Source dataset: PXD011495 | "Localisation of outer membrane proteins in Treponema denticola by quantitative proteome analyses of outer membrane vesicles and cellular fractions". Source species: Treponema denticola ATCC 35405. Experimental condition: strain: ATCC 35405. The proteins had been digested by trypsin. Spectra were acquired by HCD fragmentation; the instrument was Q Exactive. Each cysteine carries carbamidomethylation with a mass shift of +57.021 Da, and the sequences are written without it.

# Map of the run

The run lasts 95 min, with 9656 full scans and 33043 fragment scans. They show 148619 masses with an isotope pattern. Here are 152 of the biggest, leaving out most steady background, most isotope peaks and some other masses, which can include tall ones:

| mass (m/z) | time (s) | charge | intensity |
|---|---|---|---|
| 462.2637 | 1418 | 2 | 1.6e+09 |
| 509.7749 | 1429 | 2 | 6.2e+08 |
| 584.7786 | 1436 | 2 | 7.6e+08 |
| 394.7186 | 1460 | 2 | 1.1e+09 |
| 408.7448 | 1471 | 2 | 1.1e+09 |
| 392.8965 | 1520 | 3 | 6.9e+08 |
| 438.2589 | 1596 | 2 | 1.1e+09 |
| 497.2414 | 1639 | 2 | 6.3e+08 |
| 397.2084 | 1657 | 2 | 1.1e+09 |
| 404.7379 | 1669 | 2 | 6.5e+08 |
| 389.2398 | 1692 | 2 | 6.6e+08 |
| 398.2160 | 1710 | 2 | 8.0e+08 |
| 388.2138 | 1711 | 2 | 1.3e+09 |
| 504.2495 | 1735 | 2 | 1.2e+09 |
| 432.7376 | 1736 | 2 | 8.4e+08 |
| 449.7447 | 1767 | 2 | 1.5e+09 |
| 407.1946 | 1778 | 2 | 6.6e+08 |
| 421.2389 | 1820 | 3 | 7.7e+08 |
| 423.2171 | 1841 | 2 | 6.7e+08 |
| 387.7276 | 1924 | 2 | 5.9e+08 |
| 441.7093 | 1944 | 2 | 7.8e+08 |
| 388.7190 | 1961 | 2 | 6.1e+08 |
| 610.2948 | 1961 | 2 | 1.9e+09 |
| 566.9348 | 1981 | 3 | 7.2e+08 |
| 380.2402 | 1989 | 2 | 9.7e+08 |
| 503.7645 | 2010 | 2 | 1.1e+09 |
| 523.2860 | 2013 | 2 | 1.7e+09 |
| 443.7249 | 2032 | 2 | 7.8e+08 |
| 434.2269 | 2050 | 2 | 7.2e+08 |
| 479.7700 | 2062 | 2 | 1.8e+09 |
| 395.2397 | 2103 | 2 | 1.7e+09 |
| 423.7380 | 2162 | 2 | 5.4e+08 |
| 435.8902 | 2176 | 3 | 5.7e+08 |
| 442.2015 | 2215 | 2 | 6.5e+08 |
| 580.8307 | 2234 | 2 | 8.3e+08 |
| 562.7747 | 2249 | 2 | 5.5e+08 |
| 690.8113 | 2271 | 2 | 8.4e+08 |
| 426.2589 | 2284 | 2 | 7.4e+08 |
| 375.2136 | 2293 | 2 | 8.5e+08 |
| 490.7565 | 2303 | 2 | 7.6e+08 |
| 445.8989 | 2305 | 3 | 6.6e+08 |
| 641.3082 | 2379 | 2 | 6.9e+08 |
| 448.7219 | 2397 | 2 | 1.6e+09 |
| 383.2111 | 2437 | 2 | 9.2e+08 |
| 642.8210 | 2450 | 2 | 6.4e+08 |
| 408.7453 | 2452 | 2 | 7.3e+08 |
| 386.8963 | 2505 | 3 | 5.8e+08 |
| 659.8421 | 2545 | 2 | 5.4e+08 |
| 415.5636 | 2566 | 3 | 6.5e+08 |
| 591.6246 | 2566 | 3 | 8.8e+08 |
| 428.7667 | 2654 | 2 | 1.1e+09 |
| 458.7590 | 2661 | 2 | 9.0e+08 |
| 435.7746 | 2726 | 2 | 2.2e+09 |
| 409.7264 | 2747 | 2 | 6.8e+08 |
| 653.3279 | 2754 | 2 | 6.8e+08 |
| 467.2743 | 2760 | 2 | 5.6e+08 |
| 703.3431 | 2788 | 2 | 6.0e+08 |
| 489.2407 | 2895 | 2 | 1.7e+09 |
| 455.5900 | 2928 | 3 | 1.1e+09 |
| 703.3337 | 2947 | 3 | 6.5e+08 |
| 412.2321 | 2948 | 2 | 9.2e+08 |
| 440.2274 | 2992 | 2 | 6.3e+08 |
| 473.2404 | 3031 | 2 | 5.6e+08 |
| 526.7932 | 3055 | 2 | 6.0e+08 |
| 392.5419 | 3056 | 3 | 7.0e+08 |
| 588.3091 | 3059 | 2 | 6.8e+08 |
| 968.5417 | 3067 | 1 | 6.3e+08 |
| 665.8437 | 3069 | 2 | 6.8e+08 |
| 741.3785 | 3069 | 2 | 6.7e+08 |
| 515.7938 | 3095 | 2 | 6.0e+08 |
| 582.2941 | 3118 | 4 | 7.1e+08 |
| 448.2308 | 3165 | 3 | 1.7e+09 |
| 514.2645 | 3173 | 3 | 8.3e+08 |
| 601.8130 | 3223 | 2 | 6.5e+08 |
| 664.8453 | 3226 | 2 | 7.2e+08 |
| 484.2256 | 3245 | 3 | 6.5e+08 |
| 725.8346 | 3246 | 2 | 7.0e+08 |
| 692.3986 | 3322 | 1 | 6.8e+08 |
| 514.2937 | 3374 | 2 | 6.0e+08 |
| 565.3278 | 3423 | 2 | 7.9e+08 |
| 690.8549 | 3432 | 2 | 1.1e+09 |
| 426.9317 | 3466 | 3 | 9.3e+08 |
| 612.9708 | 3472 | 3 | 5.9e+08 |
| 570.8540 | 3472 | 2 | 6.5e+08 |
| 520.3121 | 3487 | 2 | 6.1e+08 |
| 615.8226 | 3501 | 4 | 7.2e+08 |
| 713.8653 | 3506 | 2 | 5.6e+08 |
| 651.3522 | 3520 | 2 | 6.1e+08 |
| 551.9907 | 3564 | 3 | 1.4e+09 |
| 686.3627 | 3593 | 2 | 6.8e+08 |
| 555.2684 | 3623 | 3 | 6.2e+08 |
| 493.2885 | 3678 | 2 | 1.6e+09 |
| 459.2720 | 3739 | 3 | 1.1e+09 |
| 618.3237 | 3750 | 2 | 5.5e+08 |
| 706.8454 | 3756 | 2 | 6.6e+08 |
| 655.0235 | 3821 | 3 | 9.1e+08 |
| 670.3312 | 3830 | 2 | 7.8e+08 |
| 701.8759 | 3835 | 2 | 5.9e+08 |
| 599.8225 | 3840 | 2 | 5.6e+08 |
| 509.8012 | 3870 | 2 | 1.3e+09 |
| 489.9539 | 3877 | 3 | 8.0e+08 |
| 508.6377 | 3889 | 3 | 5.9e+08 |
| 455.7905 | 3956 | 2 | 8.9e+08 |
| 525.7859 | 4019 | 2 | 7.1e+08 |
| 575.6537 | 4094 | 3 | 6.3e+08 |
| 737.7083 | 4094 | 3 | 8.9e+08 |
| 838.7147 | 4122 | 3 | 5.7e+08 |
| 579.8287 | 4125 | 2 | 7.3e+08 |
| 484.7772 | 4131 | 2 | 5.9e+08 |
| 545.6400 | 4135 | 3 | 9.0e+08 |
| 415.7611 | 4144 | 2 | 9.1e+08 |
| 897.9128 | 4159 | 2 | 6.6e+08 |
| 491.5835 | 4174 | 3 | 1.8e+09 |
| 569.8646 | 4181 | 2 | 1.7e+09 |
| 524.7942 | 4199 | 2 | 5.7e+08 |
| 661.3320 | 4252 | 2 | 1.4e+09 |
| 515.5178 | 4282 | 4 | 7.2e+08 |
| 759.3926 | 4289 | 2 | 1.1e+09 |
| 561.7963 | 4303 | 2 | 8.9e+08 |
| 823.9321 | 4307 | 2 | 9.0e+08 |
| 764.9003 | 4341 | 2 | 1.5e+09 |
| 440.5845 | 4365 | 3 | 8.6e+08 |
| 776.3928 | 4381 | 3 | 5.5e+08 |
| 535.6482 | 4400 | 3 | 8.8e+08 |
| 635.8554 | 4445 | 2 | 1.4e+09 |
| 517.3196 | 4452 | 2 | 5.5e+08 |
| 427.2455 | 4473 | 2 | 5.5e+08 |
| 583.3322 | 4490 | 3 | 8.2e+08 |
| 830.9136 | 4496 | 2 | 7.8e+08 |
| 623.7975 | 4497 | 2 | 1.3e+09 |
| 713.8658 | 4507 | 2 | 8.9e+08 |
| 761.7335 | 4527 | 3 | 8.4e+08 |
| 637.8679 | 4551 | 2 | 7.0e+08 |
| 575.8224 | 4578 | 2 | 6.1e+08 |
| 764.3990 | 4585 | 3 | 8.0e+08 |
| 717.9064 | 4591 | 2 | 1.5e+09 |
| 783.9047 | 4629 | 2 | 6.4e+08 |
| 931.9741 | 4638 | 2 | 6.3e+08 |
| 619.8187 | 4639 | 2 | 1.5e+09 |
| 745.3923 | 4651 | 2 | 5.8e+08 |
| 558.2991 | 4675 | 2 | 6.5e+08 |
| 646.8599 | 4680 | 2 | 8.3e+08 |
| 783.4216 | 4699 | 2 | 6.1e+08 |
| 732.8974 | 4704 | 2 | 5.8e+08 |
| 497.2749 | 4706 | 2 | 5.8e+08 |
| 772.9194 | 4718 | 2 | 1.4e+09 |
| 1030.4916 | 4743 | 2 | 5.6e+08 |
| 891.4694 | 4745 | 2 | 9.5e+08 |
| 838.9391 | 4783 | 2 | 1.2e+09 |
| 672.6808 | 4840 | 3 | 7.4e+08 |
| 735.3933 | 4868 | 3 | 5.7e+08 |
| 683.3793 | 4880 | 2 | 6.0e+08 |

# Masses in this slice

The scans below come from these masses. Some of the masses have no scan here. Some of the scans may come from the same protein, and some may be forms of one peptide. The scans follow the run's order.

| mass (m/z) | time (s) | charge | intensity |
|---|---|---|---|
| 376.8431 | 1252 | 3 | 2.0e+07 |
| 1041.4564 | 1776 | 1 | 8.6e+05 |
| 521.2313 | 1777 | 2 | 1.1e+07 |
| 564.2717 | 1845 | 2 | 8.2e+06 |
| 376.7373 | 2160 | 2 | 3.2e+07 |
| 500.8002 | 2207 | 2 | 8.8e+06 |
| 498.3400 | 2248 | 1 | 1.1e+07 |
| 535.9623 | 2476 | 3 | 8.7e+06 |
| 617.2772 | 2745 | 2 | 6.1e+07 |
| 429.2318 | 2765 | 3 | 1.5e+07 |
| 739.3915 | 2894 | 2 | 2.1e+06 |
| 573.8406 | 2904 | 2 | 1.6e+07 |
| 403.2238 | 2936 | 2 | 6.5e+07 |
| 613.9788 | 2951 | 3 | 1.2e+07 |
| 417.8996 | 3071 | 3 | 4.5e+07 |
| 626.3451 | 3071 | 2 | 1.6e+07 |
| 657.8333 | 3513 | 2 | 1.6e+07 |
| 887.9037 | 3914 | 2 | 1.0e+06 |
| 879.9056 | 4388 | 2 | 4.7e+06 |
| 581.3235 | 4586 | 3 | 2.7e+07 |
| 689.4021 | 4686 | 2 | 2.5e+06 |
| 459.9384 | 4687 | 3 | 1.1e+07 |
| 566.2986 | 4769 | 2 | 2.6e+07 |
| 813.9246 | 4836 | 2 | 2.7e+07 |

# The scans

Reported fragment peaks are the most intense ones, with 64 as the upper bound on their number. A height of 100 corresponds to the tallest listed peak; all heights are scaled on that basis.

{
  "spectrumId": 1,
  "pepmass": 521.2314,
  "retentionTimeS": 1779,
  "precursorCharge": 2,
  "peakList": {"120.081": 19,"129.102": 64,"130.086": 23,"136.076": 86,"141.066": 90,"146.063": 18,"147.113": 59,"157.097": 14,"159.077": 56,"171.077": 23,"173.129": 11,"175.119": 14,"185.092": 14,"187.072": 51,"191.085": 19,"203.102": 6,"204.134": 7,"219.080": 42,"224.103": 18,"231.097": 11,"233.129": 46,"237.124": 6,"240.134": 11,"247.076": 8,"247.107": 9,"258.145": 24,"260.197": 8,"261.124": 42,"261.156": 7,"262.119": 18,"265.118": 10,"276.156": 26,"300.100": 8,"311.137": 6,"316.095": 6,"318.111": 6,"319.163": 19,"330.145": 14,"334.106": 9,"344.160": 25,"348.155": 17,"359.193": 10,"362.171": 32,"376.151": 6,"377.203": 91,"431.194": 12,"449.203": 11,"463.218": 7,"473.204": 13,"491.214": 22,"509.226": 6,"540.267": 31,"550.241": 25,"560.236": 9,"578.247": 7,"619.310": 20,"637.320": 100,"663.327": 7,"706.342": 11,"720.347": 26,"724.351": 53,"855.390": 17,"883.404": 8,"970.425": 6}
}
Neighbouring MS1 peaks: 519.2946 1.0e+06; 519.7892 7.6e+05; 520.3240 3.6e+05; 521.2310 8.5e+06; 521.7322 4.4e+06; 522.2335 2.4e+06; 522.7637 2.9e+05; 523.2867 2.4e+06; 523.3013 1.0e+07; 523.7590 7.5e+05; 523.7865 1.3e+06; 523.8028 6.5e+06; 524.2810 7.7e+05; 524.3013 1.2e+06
Best hit: ADMSPYTEK
Reliability: secure
Other contenders: none in contention
Peak annotations:
| m/z | ion |
|---|---|
| 637.320 | y5 |
| 377.203 | y3 |
| 136.076 | imm Y |
| 129.102 | y1-H2O |
| 147.113 | y1 |
| 159.077 | a2 |
| 724.351 | y6 |
| 187.072 | b2 |
| 233.129 | internal-PY-CO |
| 219.080 | internal-MS |
| 261.124 | internal-PY |
| 362.171 | internal-PYT |
| 540.267 | y4 |
| 276.156 | y2 |
| 344.160 | internal-PYT-H2O |
| 258.145 | y2-H2O |
| 130.086 | y1-NH3 |
| 491.214 | internal-PYTE |
| 619.310 | y5-H2O |
| 319.163 | y5(2+) |
| 191.085 | internal-MS-CO |
| 855.390 | y7 |
| 348.155 | internal-SPY |
| 157.097 | internal-SP-CO |
| 185.092 | internal-SP |
| 330.145 | internal-SPY-H2O |
| 706.342 | y6-H2O |
| 231.097 | internal-TE |
| 449.203 | internal-SPYT |
| 359.193 | y3-H2O |
| 265.118 | internal-YT |
| 334.106 | internal-DMS |
| 247.107 | internal-YT-H2O |
| 300.100 | b3-H2O |
| 247.076 | internal-DM |
| 970.425 | y8 |
| 316.095 | internal-DMS-H2O |
| 203.102 | internal-TE-CO |
| 237.124 | internal-YT-CO |
| 318.111 | b3 |

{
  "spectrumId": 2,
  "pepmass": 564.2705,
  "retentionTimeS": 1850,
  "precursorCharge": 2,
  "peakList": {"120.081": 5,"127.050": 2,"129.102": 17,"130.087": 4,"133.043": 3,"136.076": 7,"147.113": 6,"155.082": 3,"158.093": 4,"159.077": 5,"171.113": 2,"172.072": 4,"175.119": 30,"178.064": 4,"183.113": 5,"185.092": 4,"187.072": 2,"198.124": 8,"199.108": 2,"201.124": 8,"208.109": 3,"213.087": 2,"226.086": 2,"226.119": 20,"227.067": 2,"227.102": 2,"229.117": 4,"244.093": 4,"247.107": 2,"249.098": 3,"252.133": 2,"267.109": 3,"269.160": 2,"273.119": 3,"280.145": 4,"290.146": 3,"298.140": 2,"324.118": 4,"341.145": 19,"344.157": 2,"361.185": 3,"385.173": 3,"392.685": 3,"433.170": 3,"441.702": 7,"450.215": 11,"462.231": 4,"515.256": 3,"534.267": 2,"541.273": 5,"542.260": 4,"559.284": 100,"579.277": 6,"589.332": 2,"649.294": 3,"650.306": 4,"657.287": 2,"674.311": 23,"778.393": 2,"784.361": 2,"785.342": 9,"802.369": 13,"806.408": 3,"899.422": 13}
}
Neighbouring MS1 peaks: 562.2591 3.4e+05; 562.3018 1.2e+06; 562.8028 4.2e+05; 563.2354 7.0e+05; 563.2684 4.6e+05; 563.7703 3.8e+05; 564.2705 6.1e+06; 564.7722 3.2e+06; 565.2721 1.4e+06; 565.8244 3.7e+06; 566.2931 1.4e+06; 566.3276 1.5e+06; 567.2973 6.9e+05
Best hit: IDPQDPTADR
Reliability: secure
Other contenders: none in contention
Peak annotations:
| m/z | ion |
|---|---|
| 559.284 | y5 |
| 175.119 | y1 |
| 674.311 | y6 |
| 226.119 | internal-PQ |
| 341.145 | internal-DPQ |
| 899.422 | y8 |
| 802.369 | y7 |
| 450.215 | y8(2+) |
| 785.342 | y7-NH3 |
| 198.124 | internal-PQ-CO |
| 201.124 | a2 |
| 441.702 | y8-NH3(2+) |
| 541.273 | y5-H2O |
| 159.077 | internal-AD-CO |
| 280.145 | y5(2+) |
| 244.093 | internal-QD |
| 229.117 | b2 |
| 158.093 | y1-NH3 |
| 542.260 | y5-NH3 |
| 185.092 | internal-DP-CO |
| 462.231 | y4 |
| 361.185 | y3 |
| 290.146 | y2 |
| 385.173 | internal-DPTA |
| 392.685 | y7-H2O(2+) |
| 273.119 | y2-NH3 |
| 187.072 | internal-AD |
| 784.361 | y7-H2O |
| 171.113 | internal-PT-CO |
| 213.087 | internal-DP |
| 657.287 | y6-NH3 |
| 199.108 | internal-PT |
| 344.157 | y3-NH3 |

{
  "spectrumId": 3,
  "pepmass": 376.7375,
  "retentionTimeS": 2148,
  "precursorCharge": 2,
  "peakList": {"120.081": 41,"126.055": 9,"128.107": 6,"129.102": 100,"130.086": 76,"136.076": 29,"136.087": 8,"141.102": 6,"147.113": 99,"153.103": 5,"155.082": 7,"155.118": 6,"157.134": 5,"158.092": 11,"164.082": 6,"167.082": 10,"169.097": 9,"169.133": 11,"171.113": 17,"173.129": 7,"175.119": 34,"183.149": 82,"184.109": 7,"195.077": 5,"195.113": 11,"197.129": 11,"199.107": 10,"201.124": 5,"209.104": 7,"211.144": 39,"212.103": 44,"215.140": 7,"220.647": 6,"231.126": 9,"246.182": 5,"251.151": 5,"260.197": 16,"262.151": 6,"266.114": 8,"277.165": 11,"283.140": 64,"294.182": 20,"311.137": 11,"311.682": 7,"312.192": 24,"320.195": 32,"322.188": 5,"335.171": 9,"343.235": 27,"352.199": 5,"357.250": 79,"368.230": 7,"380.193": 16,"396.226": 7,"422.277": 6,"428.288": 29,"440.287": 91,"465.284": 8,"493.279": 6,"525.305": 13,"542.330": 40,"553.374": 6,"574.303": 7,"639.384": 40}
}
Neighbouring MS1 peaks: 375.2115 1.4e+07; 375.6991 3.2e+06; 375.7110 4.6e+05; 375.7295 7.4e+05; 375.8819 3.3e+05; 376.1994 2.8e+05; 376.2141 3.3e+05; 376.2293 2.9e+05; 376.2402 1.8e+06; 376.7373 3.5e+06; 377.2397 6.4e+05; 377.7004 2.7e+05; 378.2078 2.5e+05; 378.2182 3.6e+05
Best hit: LPNAPIK
Reliability: secure
Other contenders: none in contention
Peak annotations:
| m/z | ion |
|---|---|
| 129.102 | y1-H2O |
| 147.113 | y1 |
| 183.149 | a2 |
| 357.250 | y3 |
| 130.086 | y1-NH3 |
| 283.140 | internal-PNA |
| 212.103 | internal-PN |
| 542.330 | y5 |
| 639.384 | y6 |
| 211.144 | b2 |
| 320.195 | y6(2+) |
| 428.288 | y4 |
| 260.197 | y2 |
| 380.193 | internal-PNAP |
| 525.305 | y5-NH3 |
| 169.097 | internal-AP |
| 465.284 | a5 |
| 311.682 | y6-NH3(2+) |
| 184.109 | internal-PN-CO |
| 368.230 | a4 |
| 396.226 | b4 |
| 141.102 | internal-AP-CO |
| 493.279 | b5 |

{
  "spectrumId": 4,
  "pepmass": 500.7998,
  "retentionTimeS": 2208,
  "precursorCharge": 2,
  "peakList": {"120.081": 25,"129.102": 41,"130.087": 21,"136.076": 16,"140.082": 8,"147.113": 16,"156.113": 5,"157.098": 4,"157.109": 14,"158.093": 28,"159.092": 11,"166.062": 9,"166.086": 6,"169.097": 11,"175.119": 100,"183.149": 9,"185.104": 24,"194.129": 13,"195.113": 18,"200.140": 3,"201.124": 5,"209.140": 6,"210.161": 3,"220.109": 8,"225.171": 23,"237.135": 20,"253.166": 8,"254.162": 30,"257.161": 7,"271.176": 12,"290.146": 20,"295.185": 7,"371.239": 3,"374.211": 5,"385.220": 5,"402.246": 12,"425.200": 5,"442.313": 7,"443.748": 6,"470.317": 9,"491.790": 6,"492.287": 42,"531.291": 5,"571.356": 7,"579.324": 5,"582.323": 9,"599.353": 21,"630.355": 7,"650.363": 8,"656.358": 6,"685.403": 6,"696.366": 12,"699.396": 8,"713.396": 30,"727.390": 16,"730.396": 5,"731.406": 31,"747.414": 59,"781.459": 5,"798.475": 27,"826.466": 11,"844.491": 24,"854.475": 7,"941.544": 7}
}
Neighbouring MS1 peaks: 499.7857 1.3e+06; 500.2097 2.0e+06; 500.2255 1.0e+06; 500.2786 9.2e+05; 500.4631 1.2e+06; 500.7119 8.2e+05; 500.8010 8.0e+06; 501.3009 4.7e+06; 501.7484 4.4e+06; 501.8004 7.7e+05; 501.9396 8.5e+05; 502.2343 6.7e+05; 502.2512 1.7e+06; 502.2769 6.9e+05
Best hit: RLTVENLR
Reliability: secure
Other contenders: none in contention
Peak annotations:
| m/z | ion |
|---|---|
| 175.119 | y1 |
| 492.287 | p-NH3(2+) |
| 731.406 | y6 |
| 713.396 | b6 |
| 158.093 | y1-NH3 |
| 844.491 | y7 |
| 599.353 | b5 |
| 157.109 | y1-H2O |
| 402.246 | y3 |
| 696.366 | b6-NH3 |
| 271.176 | y2-NH3 |
| 582.323 | b5-NH3 |
| 253.166 | b2-NH3 |
| 571.356 | a5 |
| 630.355 | y5 |
| 491.790 | p-H2O(2+) |
| 685.403 | a6 |
| 385.220 | y3-NH3 |
| 531.291 | y4 |
| 371.239 | b3 |

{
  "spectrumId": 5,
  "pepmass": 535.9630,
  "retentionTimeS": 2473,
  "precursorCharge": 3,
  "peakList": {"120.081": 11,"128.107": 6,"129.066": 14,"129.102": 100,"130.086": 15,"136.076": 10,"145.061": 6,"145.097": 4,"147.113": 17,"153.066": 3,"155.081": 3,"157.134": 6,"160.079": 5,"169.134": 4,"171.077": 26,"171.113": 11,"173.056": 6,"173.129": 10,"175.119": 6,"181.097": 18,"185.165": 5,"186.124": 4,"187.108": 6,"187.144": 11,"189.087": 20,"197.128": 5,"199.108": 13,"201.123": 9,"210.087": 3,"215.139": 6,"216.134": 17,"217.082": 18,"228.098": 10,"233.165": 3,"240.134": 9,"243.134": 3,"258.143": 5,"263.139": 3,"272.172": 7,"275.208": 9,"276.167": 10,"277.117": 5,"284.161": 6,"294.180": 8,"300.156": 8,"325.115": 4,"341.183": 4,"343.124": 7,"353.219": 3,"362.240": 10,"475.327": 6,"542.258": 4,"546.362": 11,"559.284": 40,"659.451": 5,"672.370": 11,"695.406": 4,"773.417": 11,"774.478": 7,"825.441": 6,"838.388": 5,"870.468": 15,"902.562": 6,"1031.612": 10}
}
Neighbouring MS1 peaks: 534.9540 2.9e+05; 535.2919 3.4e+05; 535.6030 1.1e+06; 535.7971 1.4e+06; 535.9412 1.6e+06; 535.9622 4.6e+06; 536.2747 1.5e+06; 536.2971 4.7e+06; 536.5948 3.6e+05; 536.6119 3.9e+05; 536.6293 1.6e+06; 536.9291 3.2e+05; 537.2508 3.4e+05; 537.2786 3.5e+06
Best hit: TDGSTIEKDIALSKK
Reliability: secure
Other contenders: none in contention
Peak annotations:
| m/z | ion |
|---|---|
| 129.102 | y1-H2O |
| 189.087 | a2 |
| 217.082 | b2 |
| 147.113 | y1 |
| 130.086 | y1-NH3 |
| 546.362 | y5 |
| 362.240 | y3 |
| 1031.612 | y9 |
| 275.208 | y2 |
| 300.156 | internal-DIA |
| 774.478 | y7 |
| 343.124 | b4-H2O |
| 902.562 | y8 |
| 475.327 | y4 |
| 659.451 | y6 |
| 695.406 | y13(2+) |

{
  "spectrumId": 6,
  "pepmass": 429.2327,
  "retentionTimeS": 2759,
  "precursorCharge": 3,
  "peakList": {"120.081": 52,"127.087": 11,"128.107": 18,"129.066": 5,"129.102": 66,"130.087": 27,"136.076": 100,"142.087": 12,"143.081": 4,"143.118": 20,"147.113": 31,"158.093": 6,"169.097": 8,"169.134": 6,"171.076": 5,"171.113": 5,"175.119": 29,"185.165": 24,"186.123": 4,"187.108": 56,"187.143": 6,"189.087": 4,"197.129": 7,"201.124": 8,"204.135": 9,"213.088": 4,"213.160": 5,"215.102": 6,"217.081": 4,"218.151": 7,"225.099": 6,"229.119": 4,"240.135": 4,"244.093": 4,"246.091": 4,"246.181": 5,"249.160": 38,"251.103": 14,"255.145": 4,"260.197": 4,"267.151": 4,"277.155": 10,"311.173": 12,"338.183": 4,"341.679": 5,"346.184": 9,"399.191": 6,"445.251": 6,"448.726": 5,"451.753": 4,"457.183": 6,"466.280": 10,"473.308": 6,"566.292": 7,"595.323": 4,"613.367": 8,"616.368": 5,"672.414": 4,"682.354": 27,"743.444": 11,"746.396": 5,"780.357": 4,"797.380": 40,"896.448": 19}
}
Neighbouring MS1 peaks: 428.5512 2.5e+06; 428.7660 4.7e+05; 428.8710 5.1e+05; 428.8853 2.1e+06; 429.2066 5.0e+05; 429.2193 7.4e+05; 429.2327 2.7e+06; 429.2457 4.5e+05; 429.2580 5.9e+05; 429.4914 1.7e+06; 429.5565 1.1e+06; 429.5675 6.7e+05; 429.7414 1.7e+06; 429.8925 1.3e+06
Best hit: IYLVDSEKYR
Reliability: secure
Other contenders: none in contention
Peak annotations:
| m/z | ion |
|---|---|
| 136.076 | imm Y |
| 797.380 | y6 |
| 249.160 | a2 |
| 175.119 | y1 |
| 682.354 | y5 |
| 896.448 | y7 |
| 466.280 | y3 |
| 277.155 | b2 |
| 399.191 | y6(2+) |
| 158.093 | y1-NH3 |
| 341.679 | y5(2+) |
| 448.726 | y7(2+) |
| 338.183 | y2 |
| 780.357 | y6-NH3 |
| 595.323 | y4 |

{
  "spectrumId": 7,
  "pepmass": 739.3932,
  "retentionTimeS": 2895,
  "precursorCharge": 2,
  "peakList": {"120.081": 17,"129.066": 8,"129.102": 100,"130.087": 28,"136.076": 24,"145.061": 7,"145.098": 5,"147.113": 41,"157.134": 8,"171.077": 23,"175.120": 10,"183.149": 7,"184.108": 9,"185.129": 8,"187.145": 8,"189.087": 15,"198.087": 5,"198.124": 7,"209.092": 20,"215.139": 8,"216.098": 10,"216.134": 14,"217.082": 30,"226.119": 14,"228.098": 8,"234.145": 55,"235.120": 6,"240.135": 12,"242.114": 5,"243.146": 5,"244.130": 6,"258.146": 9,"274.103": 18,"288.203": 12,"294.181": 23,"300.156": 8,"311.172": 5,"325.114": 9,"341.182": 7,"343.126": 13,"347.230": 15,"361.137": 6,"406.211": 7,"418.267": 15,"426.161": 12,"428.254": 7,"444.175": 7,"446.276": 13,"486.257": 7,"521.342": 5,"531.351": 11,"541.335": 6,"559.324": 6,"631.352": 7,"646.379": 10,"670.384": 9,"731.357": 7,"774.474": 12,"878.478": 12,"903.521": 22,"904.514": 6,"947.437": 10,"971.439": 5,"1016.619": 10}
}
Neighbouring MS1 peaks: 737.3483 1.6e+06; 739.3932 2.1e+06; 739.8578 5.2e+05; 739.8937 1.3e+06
Against scan 5, this peptide measures about 128.10 Da lighter. The peaks in common include scan 5's b2 and y1. Shifted by that mass: scan 5's y3 to 234.145 (y2 here), y4 to 347.230 (y3 here), y5 to 418.267 (y4 here), y6 to 531.351 (y5 here), y7 to 646.379 (y6 here).
Best hit: TDGSTIEKDIALSK
Reliability: secure
Other contenders: none in contention
Peak annotations:
| m/z | ion |
|---|---|
| 129.102 | y1-H2O |
| 234.145 | y2 |
| 147.113 | y1 |
| 217.082 | b2 |
| 130.087 | y1-NH3 |
| 903.521 | y8 |
| 274.103 | b3 |
| 418.267 | y4 |
| 189.087 | a2 |
| 347.230 | y3 |
| 216.134 | y2-H2O |
| 343.126 | b4-H2O |
| 774.474 | y7 |
| 531.351 | y5 |
| 947.437 | b9 |
| 646.379 | y6 |
| 300.156 | internal-DIA |
| 486.257 | internal-IEKD |
| 444.175 | b5-H2O |
| 428.254 | internal-KDIA |
| 631.352 | y12(2+) |
| 559.324 | y10(2+) |
| 361.137 | b4 |

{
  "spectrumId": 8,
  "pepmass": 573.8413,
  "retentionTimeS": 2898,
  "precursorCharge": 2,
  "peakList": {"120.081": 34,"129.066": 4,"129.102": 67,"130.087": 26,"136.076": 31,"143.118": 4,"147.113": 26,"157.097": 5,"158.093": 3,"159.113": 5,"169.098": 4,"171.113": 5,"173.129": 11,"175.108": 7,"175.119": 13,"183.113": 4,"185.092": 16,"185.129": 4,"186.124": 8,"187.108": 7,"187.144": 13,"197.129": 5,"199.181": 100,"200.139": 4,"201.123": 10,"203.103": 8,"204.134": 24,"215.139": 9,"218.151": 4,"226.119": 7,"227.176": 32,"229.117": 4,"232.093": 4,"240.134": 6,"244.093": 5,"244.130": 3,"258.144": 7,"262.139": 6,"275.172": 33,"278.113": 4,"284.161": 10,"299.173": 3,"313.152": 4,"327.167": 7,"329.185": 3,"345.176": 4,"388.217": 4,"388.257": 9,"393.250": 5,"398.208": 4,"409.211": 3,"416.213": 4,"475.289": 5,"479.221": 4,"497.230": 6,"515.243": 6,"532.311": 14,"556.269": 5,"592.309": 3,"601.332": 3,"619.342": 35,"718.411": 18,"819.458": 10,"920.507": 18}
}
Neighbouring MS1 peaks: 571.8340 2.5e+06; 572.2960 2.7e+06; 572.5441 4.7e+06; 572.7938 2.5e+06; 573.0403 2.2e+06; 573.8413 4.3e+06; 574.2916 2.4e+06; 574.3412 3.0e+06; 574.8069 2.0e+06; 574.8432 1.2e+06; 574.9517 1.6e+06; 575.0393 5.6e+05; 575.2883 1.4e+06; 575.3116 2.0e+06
Best hit: LITTVSGSIAGK
Reliability: secure
Other contenders: none in contention
Peak annotations:
| m/z | ion |
|---|---|
| 199.181 | a2 |
| 129.102 | y1-H2O |
| 619.342 | y7 |
| 275.172 | y3 |
| 227.176 | b2 |
| 147.113 | y1 |
| 130.087 | y1-NH3 |
| 204.134 | y2 |
| 920.507 | y10 |
| 718.411 | y8 |
| 185.092 | internal-TT-H2O |
| 532.311 | y6 |
| 187.144 | internal-IT-CO |
| 173.129 | internal-TV-CO |
| 201.123 | internal-TV |
| 819.458 | y9 |
| 215.139 | internal-IT |
| 388.257 | y4 |
| 203.103 | internal-TT |
| 186.124 | y2-H2O |
| 258.144 | y3-NH3 |
| 226.119 | internal-VSG-H2O |
| 187.108 | y2-NH3 |
| 175.108 | internal-TT-CO |
| 197.129 | internal-IT-H2O |
| 475.289 | y5 |
| 232.093 | internal-SGS |
| 183.113 | internal-TV-H2O |
| 185.129 | internal-IA |
| 129.066 | internal-AG |
| 345.176 | internal-TVSG |
| 601.332 | y7-H2O |
| 329.185 | internal-GSIA |
| 244.130 | internal-VSG |

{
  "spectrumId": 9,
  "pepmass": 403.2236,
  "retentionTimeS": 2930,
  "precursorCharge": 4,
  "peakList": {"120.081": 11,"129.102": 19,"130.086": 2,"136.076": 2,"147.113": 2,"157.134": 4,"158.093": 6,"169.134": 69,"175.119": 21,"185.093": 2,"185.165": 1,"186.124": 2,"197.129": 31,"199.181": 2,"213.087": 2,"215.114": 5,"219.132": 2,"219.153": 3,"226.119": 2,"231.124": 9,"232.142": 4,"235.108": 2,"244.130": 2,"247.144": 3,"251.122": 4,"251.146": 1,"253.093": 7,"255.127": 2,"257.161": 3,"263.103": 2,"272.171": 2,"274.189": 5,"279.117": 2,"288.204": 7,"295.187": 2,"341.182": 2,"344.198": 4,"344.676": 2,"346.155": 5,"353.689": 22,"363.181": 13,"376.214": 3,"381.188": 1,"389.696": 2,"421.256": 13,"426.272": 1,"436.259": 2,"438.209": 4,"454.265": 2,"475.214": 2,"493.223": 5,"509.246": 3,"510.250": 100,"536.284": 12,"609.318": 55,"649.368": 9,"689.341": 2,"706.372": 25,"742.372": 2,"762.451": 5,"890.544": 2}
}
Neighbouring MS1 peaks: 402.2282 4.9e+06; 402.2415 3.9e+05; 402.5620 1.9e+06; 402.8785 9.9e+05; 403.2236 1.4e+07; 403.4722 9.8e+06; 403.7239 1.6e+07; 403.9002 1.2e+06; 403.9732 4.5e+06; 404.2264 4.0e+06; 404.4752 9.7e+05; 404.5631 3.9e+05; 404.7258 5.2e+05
Best hit: no confident match
Several fragments fit a peptide of similar m/z: AGKHDPDKIIDFVR (4+), giving y1 175.119, b3 257.161, y2 274.189, y3 421.256, b5 509.246, y4 536.284, y5 649.368, y6 762.451, y7 890.544

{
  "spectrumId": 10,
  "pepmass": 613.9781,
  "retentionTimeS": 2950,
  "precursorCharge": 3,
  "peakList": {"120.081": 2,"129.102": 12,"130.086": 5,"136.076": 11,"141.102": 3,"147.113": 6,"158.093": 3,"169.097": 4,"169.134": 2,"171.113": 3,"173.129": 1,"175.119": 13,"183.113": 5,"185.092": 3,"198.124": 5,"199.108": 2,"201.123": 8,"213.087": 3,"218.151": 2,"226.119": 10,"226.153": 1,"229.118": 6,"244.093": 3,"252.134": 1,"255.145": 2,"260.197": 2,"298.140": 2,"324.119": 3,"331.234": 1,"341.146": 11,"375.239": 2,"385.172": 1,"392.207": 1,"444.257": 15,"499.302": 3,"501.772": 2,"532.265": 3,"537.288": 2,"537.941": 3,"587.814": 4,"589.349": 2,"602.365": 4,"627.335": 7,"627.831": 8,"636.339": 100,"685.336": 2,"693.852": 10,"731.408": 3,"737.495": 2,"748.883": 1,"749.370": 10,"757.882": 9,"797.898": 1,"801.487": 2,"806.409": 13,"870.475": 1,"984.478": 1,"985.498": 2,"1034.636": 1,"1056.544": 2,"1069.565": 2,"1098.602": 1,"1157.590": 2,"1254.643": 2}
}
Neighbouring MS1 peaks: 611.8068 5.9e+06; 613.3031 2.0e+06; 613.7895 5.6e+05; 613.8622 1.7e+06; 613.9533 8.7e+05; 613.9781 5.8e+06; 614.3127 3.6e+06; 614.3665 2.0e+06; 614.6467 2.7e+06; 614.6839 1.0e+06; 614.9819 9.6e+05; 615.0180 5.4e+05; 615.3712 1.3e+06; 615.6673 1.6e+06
Compared with scan 2, the neutral mass is about 712.39 Da heavier. The peaks in common include scan 2's b2 and y1. Moved by the same mass, divided by the ion's charge: scan 2's y5(2+) to 636.339 (y12(2+) here), y8(2+) to 806.409 (y15(2+) here).
Best hit: IDPQDPTADREGGISLR
Reliability: secure
Other contenders: none in contention
Peak annotations:
| m/z | ion |
|---|---|
| 636.339 | y12(2+) |
| 444.257 | y8(2+) |
| 175.119 | y1 |
| 806.409 | y15(2+) |
| 341.146 | internal-DPQ |
| 749.370 | y14-NH3(2+) |
| 226.119 | internal-PQ |
| 693.852 | y13(2+) |
| 757.882 | y14(2+) |
| 627.831 | y12-NH3(2+) |
| 201.123 | a2 |
| 627.335 | y12-H2O(2+) |
| 229.118 | b2 |
| 198.124 | internal-PQ-CO |
| 602.365 | y6 |
| 587.814 | y11(2+) |
| 185.092 | internal-DP-CO |
| 158.093 | y1-NH3 |
| 731.408 | y7 |
| 244.093 | internal-QD |
| 537.941 | y15(3+) |
| 213.087 | internal-DP |
| 171.113 | internal-GI |
| 1056.544 | y10-NH3 |
| 537.288 | y10(2+) |
| 985.498 | y9-NH3 |
| 685.336 | y13-NH3(2+) |
| 1254.643 | y12-NH3 |
| 501.772 | y9(2+) |
| 375.239 | y3 |
| 1157.590 | y11-NH3 |
| 199.108 | internal-PT |
| 385.172 | internal-DPTA |
| 870.475 | y8-NH3 |
| 748.883 | y14-H2O(2+) |
| 797.898 | y15-NH3(2+) |

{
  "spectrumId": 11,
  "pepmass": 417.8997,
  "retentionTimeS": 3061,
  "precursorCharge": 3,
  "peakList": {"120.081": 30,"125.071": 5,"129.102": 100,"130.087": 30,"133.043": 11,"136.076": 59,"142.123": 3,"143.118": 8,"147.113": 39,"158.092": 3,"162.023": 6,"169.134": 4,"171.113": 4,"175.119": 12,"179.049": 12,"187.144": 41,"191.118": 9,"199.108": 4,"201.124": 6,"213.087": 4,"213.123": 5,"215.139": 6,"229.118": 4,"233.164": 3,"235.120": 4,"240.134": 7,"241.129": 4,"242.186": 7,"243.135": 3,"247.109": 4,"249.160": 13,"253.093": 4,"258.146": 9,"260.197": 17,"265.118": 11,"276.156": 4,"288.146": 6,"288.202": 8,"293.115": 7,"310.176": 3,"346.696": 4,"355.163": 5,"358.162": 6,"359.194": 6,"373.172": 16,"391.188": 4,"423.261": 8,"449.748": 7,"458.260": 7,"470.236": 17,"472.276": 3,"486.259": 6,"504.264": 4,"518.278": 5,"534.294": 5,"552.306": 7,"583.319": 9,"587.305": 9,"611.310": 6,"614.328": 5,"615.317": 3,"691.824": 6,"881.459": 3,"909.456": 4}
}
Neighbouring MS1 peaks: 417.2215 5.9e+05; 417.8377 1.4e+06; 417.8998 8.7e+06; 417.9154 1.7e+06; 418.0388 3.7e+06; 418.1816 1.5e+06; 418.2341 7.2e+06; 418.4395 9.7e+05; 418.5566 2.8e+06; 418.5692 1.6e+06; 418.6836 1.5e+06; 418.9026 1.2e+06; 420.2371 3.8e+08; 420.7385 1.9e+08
Best hit: TIKEDIEYLK
Reliability: secure
Other contenders: none in contention
Peak annotations:
| m/z | ion |
|---|---|
| 129.102 | y1-H2O |
| 136.076 | imm Y |
| 187.144 | a2 |
| 147.113 | y1 |
| 130.087 | y1-NH3 |
| 260.197 | y2 |
| 373.172 | internal-KED |
| 587.305 | b5 |
| 423.261 | y3 |
| 242.186 | y2-H2O |
| 552.306 | y4 |
| 215.139 | b2 |
| 486.259 | internal-IKED |
| 358.162 | internal-EDI |
| 534.294 | y4-H2O |
| 355.163 | internal-KED-H2O |
| 909.456 | y7 |
| 472.276 | b4 |

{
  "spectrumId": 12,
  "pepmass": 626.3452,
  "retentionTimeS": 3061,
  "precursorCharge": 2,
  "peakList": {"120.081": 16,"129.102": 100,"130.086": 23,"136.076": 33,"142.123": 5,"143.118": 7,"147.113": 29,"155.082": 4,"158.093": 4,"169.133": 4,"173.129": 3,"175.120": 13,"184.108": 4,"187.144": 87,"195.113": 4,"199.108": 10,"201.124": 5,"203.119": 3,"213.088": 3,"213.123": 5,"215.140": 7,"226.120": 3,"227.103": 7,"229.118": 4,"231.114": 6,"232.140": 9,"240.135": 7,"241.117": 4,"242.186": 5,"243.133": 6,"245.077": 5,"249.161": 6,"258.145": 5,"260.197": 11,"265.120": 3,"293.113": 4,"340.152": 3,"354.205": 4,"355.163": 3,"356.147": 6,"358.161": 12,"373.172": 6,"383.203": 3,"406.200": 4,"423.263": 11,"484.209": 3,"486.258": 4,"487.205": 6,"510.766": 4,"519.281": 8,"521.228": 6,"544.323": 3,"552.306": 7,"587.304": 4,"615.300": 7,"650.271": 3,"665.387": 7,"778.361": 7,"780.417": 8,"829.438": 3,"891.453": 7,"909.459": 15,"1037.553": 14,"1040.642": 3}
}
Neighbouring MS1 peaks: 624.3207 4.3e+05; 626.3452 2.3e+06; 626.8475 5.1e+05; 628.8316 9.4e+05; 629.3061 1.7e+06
Same neutral mass as scan 11, in a different charge state and at about the same time. Shared peaks include scan 11's b2, b5, y1, y2, y3, y4 and y7.
Best hit: TIKEDIEYLK
Reliability: secure
Other contenders: none in contention
Peak annotations:
| m/z | ion |
|---|---|
| 129.102 | y1-H2O |
| 187.144 | a2 |
| 136.076 | imm Y |
| 147.113 | y1 |
| 130.086 | y1-NH3 |
| 909.459 | y7 |
| 1037.553 | y8 |
| 358.161 | internal-EDI |
| 423.263 | y3 |
| 260.197 | y2 |
| 780.417 | y6 |
| 519.281 | y8(2+) |
| 665.387 | y5 |
| 891.453 | y7-H2O |
| 552.306 | y4 |
| 215.140 | b2 |
| 240.135 | internal-KE-H2O |
| 487.205 | internal-EDIE |
| 521.228 | internal-DIEY |
| 373.172 | internal-KED |
| 243.133 | internal-IE |
| 201.124 | internal-DI-CO |
| 242.186 | y2-H2O |
| 245.077 | internal-ED |
| 258.145 | internal-KE |
| 587.304 | b5 |
| 486.258 | internal-IKED |
| 406.200 | internal-IEY |
| 229.118 | internal-DI |
| 510.766 | y8-NH3(2+) |
| 293.113 | internal-EY |
| 829.438 | b7 |
| 340.152 | internal-EDI-H2O |
| 265.120 | internal-EY-CO |
| 355.163 | internal-KED-H2O |

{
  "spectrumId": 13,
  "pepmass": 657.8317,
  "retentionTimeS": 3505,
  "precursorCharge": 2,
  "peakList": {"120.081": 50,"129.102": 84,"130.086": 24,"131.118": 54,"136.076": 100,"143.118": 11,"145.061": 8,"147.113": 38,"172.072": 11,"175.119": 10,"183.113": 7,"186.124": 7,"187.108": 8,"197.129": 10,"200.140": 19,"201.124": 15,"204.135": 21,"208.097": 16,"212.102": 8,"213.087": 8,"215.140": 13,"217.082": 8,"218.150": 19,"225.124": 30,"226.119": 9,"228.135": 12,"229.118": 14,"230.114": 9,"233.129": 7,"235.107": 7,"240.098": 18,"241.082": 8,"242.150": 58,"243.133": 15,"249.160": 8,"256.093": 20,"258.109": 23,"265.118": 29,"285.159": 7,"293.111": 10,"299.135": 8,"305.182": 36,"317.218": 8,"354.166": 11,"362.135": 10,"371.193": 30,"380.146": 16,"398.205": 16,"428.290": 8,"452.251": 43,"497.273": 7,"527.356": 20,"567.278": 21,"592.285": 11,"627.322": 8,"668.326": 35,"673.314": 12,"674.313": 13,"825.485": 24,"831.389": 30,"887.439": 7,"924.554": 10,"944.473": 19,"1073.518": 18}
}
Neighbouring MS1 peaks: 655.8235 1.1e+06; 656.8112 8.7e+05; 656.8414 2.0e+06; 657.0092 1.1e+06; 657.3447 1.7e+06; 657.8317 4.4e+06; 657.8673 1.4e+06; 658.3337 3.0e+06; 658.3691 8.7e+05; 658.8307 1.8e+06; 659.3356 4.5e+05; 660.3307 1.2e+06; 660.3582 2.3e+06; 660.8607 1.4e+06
Best hit: IQELYTDFSAK
Reliability: secure
Other contenders: none in contention
Peak annotations:
| m/z | ion |
|---|---|
| 136.076 | imm Y |
| 129.102 | y1-H2O |
| 242.150 | b2 |
| 120.081 | imm F |
| 452.251 | y4 |
| 147.113 | y1 |
| 305.182 | y3 |
| 668.326 | y6 |
| 831.389 | y7 |
| 371.193 | b3 |
| 225.124 | b2-NH3 |
| 265.118 | internal-YT |
| 130.086 | y1-NH3 |
| 258.109 | internal-QE |
| 567.278 | y5 |
| 200.140 | y2-H2O |
| 218.150 | y2 |
| 944.473 | y8 |
| 240.098 | internal-QE-H2O |
| 1073.518 | y9 |
| 380.146 | internal-YTD |
| 243.133 | internal-EL |
| 201.124 | y2-NH3 |
| 215.140 | internal-EL-CO |
| 354.166 | b3-NH3 |
| 592.285 | y10-H2O(2+) |
| 362.135 | internal-YTD-H2O |
| 230.114 | internal-QE-CO |
| 217.082 | internal-TD |
| 235.107 | internal-FS |

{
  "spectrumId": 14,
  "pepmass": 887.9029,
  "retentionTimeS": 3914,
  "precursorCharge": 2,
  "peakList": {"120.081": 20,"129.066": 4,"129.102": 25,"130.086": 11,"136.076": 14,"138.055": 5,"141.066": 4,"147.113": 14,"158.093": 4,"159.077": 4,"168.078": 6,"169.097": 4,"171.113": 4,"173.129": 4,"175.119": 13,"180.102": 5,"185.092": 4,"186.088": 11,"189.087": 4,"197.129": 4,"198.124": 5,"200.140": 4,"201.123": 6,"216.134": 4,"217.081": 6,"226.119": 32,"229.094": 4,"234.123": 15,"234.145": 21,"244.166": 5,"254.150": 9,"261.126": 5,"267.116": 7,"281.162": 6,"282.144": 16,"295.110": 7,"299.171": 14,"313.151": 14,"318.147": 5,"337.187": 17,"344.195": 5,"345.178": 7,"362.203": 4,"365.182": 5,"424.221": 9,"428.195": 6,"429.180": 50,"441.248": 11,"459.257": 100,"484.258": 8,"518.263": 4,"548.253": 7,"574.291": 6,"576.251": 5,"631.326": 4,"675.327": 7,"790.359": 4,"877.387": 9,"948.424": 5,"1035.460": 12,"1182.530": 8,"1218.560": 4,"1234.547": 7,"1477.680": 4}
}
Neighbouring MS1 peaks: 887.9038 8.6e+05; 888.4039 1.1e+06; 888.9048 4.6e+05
Best hit: QGLM[Oxidation]FFSASDTDPQSK
Reliability: secure
Other contenders: none in contention
Peak annotations:
| m/z | ion |
|---|---|
| 459.257 | y4 |
| 429.180 | b4-NH3 |
| 226.119 | internal-PQ |
| 129.102 | y1-H2O |
| 234.145 | y2 |
| 120.081 | imm F |
| 282.144 | b3-NH3 |
| 147.113 | y1 |
| 313.151 | internal-PQS |
| 299.171 | b3 |
| 1035.460 | y10 |
| 186.088 | b2 |
| 441.248 | y4-H2O |
| 130.086 | y1-NH3 |
| 877.387 | y8 |
| 1182.530 | y11 |
| 295.110 | internal-M[Oxidation]F |
| 675.327 | y6 |
| 345.178 | y3-NH3 |
| 267.116 | internal-M[Oxidation]F-CO |
| 428.195 | b4-H2O |
| 168.078 | b2-H2O |
| 217.081 | internal-DT |
| 574.291 | y5 |
| 281.162 | b3-H2O |
| 198.124 | internal-PQ-CO |
| 261.126 | internal-LM[Oxidation] |
| 948.424 | y9 |
| 576.251 | b5-NH3 |
| 318.147 | internal-GLM[Oxidation] |
| 344.195 | y3-H2O |
| 158.093 | a2 |
| 189.087 | internal-DT-CO |
| 790.359 | y7 |
| 171.113 | internal-GL |
| 362.203 | y3 |
| 216.134 | y2-H2O |
| 141.066 | internal-SA-H2O |
| 159.077 | internal-SA |

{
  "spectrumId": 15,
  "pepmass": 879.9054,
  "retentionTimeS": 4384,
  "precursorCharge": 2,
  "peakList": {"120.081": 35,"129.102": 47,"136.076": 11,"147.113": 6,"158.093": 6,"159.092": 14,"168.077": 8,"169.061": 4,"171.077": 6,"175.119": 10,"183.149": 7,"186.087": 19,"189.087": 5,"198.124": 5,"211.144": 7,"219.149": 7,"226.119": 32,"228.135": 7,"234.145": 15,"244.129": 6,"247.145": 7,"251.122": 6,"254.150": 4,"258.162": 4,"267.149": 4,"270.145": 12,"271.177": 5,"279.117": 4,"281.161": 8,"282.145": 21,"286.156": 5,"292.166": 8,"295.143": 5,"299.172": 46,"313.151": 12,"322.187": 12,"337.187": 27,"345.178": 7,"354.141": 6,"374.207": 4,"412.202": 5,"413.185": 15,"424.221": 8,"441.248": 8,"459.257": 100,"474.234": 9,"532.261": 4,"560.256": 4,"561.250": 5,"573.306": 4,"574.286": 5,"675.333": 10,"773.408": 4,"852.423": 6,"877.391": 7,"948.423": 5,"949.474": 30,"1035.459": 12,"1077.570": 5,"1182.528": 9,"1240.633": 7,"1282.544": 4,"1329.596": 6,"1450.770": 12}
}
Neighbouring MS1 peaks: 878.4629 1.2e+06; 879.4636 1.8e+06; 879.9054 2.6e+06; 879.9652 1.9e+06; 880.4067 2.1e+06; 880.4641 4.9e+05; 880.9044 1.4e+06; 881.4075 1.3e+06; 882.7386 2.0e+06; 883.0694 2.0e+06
Compared with scan 14, this peptide measures about 16.00 Da lighter. The peaks in common include that scan's y2, y4, y5, y6, y8, y9, y10 and y11.
Best hit: QGLMFFSASDTDPQSK
Reliability: secure
Other contenders: none in contention
Peak annotations:
| m/z | ion |
|---|---|
| 459.257 | y4 |
| 129.102 | y1-H2O |
| 299.172 | b3 |
| 120.081 | imm F |
| 226.119 | internal-PQ |
| 282.145 | b3-NH3 |
| 186.087 | b2 |
| 413.185 | b4-NH3 |
| 234.145 | y2 |
| 313.151 | internal-PQS |
| 1035.459 | y10 |
| 675.333 | y6 |
| 1182.528 | y11 |
| 168.077 | b2-H2O |
| 441.248 | y4-H2O |
| 281.161 | b3-H2O |
| 345.178 | y3-NH3 |
| 877.391 | y8 |
| 147.113 | y1 |
| 1329.596 | y12 |
| 251.122 | internal-MF-CO |
| 158.093 | a2 |
| 948.423 | y9 |
| 412.202 | b4-H2O |
| 574.286 | y5 |
| 295.143 | internal-FF |
| 198.124 | internal-PQ-CO |
| 271.177 | a3 |
| 267.149 | internal-FF-CO |
| 169.061 | b2-NH3 |
| 1282.544 | b12-H2O |
| 560.256 | b5-NH3 |
| 279.117 | internal-MF |

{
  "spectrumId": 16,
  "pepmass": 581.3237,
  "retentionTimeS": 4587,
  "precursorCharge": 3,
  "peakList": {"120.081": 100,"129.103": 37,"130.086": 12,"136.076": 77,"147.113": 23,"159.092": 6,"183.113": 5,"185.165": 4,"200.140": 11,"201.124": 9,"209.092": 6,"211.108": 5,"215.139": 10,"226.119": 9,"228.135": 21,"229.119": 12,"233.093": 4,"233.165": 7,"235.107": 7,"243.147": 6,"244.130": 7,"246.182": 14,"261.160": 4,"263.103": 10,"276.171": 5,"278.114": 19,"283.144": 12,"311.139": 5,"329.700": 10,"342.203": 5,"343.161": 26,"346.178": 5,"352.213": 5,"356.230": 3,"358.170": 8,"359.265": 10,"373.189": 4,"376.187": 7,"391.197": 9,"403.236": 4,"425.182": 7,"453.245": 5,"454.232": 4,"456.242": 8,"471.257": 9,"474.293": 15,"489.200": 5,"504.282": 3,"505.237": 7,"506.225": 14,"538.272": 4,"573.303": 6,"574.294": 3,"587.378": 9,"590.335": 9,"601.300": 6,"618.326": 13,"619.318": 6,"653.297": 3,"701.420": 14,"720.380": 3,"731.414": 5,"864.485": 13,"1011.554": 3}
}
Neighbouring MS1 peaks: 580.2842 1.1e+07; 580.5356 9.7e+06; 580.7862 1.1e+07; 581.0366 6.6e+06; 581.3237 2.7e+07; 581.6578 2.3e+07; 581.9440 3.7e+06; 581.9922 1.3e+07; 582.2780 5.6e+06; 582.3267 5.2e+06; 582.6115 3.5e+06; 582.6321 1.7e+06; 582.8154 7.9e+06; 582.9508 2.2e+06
Best hit: INKDFIFYNIDIVK
Reliability: secure
Other contenders: none in contention
Peak annotations:
| m/z | ion |
|---|---|
| 120.081 | imm F |
| 136.076 | imm Y |
| 129.103 | y1-H2O |
| 343.161 | internal-NID |
| 147.113 | y1 |
| 228.135 | b2 |
| 278.114 | internal-YN |
| 474.293 | y4 |
| 701.420 | y6 |
| 246.182 | y2 |
| 506.225 | internal-YNID |
| 618.326 | b5 |
| 864.485 | y7 |
| 130.086 | y1-NH3 |
| 229.119 | internal-ID |
| 283.144 | internal-FY-CO |
| 200.140 | a2 |
| 359.265 | y3 |
| 263.103 | internal-DF |
| 201.124 | internal-ID-CO |
| 590.335 | a5 |
| 391.197 | internal-KDF |
| 471.257 | b4 |
| 587.378 | y5 |
| 358.170 | internal-NKD |
| 376.187 | internal-DFI |
| 235.107 | internal-DF-CO |
| 244.130 | internal-KD |
| 425.182 | internal-FYN |
| 233.165 | internal-FI-CO |
| 243.147 | internal-NK |
| 601.300 | b5-NH3 |
| 342.203 | internal-IDI |
| 211.108 | b2-NH3 |
| 311.139 | internal-FY |
| 731.414 | b6 |
| 453.245 | b4-H2O |
| 261.160 | internal-FI |
| 454.232 | b4-NH3 |
| 1011.554 | y8 |
| 356.230 | b3 |
| 504.282 | internal-KDFI |

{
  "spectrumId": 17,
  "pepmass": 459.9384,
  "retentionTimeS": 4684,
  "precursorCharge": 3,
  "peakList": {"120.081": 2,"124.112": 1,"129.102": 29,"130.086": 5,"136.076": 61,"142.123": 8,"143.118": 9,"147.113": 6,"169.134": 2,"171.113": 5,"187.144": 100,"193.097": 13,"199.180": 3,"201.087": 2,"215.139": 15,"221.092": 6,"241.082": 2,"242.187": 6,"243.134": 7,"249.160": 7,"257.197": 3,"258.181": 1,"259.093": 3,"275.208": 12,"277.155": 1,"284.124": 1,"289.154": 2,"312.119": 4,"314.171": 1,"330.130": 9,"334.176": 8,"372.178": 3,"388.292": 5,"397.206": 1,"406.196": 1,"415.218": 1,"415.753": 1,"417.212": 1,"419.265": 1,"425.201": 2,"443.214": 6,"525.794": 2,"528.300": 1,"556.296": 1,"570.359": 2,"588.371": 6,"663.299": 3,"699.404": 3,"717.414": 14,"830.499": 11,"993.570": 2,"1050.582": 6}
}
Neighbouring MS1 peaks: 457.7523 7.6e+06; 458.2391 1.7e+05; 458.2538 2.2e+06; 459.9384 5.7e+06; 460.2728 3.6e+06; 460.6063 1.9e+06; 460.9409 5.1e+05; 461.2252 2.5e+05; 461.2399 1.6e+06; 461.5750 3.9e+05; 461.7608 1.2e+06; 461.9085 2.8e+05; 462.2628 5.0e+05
Best hit: TILGYLEEALKK
Reliability: secure
Other contenders: none in contention
Peak annotations:
| m/z | ion |
|---|---|
| 187.144 | a2 |
| 136.076 | imm Y |
| 129.102 | y1-H2O |
| 215.139 | b2 |
| 717.414 | y6 |
| 193.097 | internal-GY-CO |
| 275.208 | y2 |
| 830.499 | y7 |
| 143.118 | internal-LG-CO |
| 330.130 | internal-EEA |
| 334.176 | internal-LGY |
| 243.134 | internal-LE |
| 249.160 | internal-YL-CO |
| 588.371 | y5 |
| 1050.582 | y9 |
| 221.092 | internal-GY |
| 443.214 | internal-LEEA |
| 242.187 | internal-LK |
| 147.113 | y1 |
| 130.086 | y1-NH3 |
| 388.292 | y3 |
| 171.113 | internal-LG |
| 312.119 | internal-EEA-H2O |
| 372.178 | internal-LEE |
| 257.197 | y2-H2O |
| 259.093 | internal-EE |
| 699.404 | y6-H2O |
| 201.087 | internal-EA |
| 993.570 | y8 |
| 525.794 | y9(2+) |
| 570.359 | y5-H2O |
| 241.082 | internal-EE-H2O |
| 415.753 | y7(2+) |
| 258.181 | y2-NH3 |
| 277.155 | internal-YL |
| 314.171 | internal-EAL |
| 406.196 | internal-YLE |

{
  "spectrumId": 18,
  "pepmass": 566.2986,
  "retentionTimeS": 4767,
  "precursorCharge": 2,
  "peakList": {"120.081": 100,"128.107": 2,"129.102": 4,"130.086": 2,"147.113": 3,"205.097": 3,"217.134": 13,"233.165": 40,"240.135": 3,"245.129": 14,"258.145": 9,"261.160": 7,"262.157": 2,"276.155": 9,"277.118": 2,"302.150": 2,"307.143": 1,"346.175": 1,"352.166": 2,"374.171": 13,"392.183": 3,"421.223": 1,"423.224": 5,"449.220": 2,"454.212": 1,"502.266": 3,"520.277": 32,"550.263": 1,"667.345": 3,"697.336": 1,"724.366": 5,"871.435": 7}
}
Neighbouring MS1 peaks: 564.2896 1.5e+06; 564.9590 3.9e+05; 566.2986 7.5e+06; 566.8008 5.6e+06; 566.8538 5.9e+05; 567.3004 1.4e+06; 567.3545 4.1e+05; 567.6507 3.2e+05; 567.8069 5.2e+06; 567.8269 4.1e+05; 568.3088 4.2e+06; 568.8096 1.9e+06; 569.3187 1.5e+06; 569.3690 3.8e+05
Best hit: FLFGFPFEK
Reliability: secure
Other contenders: none in contention
Peak annotations:
| m/z | ion |
|---|---|
| 120.081 | imm F |
| 233.165 | a2 |
| 520.277 | y4 |
| 245.129 | internal-FP |
| 217.134 | internal-FP-CO |
| 374.171 | internal-PFE |
| 258.145 | y2-H2O |
| 276.155 | y2 |
| 261.160 | b2 |
| 871.435 | y7 |
| 423.224 | y3 |
| 724.366 | y6 |
| 129.102 | y1-H2O |
| 147.113 | y1 |
| 205.097 | internal-FG |
| 667.345 | y5 |
| 502.266 | y4-H2O |
| 352.166 | internal-FGF |
| 302.150 | internal-GFP |
| 130.086 | y1-NH3 |
| 449.220 | internal-FGFP |
| 277.118 | internal-FE |

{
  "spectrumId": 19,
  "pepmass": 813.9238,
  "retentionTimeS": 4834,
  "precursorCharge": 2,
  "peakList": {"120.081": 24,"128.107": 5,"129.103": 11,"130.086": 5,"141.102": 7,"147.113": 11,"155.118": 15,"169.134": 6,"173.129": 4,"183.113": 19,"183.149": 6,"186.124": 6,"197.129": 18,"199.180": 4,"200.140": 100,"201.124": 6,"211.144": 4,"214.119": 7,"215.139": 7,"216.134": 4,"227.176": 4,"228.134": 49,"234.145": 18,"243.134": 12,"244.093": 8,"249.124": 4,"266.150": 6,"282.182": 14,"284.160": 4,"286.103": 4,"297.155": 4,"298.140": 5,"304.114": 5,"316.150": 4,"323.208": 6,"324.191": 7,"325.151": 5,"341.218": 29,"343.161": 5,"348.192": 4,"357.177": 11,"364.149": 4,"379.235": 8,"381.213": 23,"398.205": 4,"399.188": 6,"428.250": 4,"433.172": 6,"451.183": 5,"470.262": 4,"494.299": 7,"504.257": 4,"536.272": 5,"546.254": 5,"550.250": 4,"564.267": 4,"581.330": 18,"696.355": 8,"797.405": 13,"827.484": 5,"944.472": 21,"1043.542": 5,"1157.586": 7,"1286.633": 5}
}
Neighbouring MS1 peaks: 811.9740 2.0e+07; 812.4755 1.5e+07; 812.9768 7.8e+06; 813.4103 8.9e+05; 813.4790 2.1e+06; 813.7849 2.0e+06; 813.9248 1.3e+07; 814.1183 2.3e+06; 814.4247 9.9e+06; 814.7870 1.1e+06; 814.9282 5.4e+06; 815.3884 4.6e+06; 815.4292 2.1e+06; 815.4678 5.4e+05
Best hit: NLLENVFTDSLFSK
Reliability: secure
Other contenders: none in contention
Peak annotations:
| m/z | ion |
|---|---|
| 200.140 | a2 |
| 228.134 | b2 |
| 341.218 | b3 |
| 120.081 | imm F |
| 381.213 | y3 |
| 944.472 | y8 |
| 183.113 | internal-SL-H2O |
| 234.145 | y2 |
| 581.330 | y5 |
| 797.405 | y7 |
| 243.134 | internal-LE |
| 357.177 | internal-LEN |
| 147.113 | y1 |
| 129.103 | y1-H2O |
| 244.093 | internal-EN |
| 696.355 | y6 |
| 215.139 | internal-LE-CO |
| 1157.586 | y10 |
| 494.299 | y4 |
| 324.191 | b3-NH3 |
| 214.119 | internal-NV |
| 186.124 | internal-NV-CO |
| 323.208 | b3-H2O |
| 201.124 | internal-SL |
| 1286.633 | y11 |
| 343.161 | internal-ENV |
| 451.183 | internal-FTDS |
| 298.140 | internal-DSL-H2O |
| 130.086 | y1-NH3 |
| 1043.542 | y9 |
| 325.151 | internal-ENV-H2O |
| 304.114 | internal-TDS |
| 173.129 | internal-SL-CO |
| 316.150 | internal-DSL |
| 470.262 | b4 |
| 348.192 | internal-VFT |
| 227.176 | internal-LL |
| 199.180 | internal-LL-CO |
| 364.149 | internal-FTD |
| 286.103 | internal-TDS-H2O |
| 249.124 | internal-FT |
| 216.134 | y2-H2O |

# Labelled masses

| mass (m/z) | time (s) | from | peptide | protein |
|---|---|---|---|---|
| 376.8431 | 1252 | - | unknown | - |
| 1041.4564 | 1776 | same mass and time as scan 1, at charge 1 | ADMSPYTEK | Uncharacterized protein (Q73LL4) |
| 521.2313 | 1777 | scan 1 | ADMSPYTEK | Uncharacterized protein (Q73LL4) |
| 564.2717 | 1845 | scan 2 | IDPQDPTADR | Uncharacterized protein (Q73LL4) |
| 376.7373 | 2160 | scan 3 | LPNAPIK | Lipoprotein, putative (Q73RH1) |
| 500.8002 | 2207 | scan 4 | RLTVENLR | Lipoprotein, putative (Q73RH1) |
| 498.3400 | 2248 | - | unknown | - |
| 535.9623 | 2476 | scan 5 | TDGSTIEKDIALSKK | Lipoprotein, putative (Q73RH1) |
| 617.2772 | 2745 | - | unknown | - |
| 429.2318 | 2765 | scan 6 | IYLVDSEKYR | Lipoprotein, putative (Q73RH1) |
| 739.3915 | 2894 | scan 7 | TDGSTIEKDIALSK | Lipoprotein, putative (Q73RH1) |
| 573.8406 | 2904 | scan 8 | LITTVSGSIAGK | Uncharacterized protein (Q73LL4) |
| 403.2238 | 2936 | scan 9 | unknown | - |
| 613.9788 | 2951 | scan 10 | IDPQDPTADREGGISLR | Uncharacterized protein (Q73LL4) |
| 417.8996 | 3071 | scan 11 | TIKEDIEYLK | Lipoprotein, putative (Q73RH1) |
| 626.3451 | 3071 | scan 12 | TIKEDIEYLK | Lipoprotein, putative (Q73RH1) |
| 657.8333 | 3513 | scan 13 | IQELYTDFSAK | Uncharacterized protein (Q73LL4) |
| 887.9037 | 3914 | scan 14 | QGLM[Oxidation]FFSASDTDPQSK | Lipoprotein, putative (Q73RH1) |
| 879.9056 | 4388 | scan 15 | QGLMFFSASDTDPQSK | Lipoprotein, putative (Q73RH1) |
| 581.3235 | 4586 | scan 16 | INKDFIFYNIDIVK | Lipoprotein, putative (Q73RH1) |
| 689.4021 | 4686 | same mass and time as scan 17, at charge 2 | TILGYLEEALKK | Lipoprotein, putative (Q73RH1) |
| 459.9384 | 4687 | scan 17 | TILGYLEEALKK | Lipoprotein, putative (Q73RH1) |
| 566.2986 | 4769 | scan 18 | FLFGFPFEK | Uncharacterized protein (Q73LL4) |
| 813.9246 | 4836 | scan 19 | NLLENVFTDSLFSK | Lipoprotein, putative (Q73RH1) |

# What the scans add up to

- Scans 1, 2, 8, 10, 13 and 18: 6 peptides of Uncharacterized protein (TDE_1848, Q73LL4). These scans cover residues 131-139, 175-185, 216-232, 291-302 and 322-330 of its 485 residues.
- Scans 3, 4, 5, 6, 7, 11, 12, 14, 15, 16, 17 and 19: 10 peptides of Lipoprotein, putative (TDE_0117, Q73RH1). These scans cover residues 31-89, 153-160, 182-191, 265-283 and 292-301 of its 304 residues.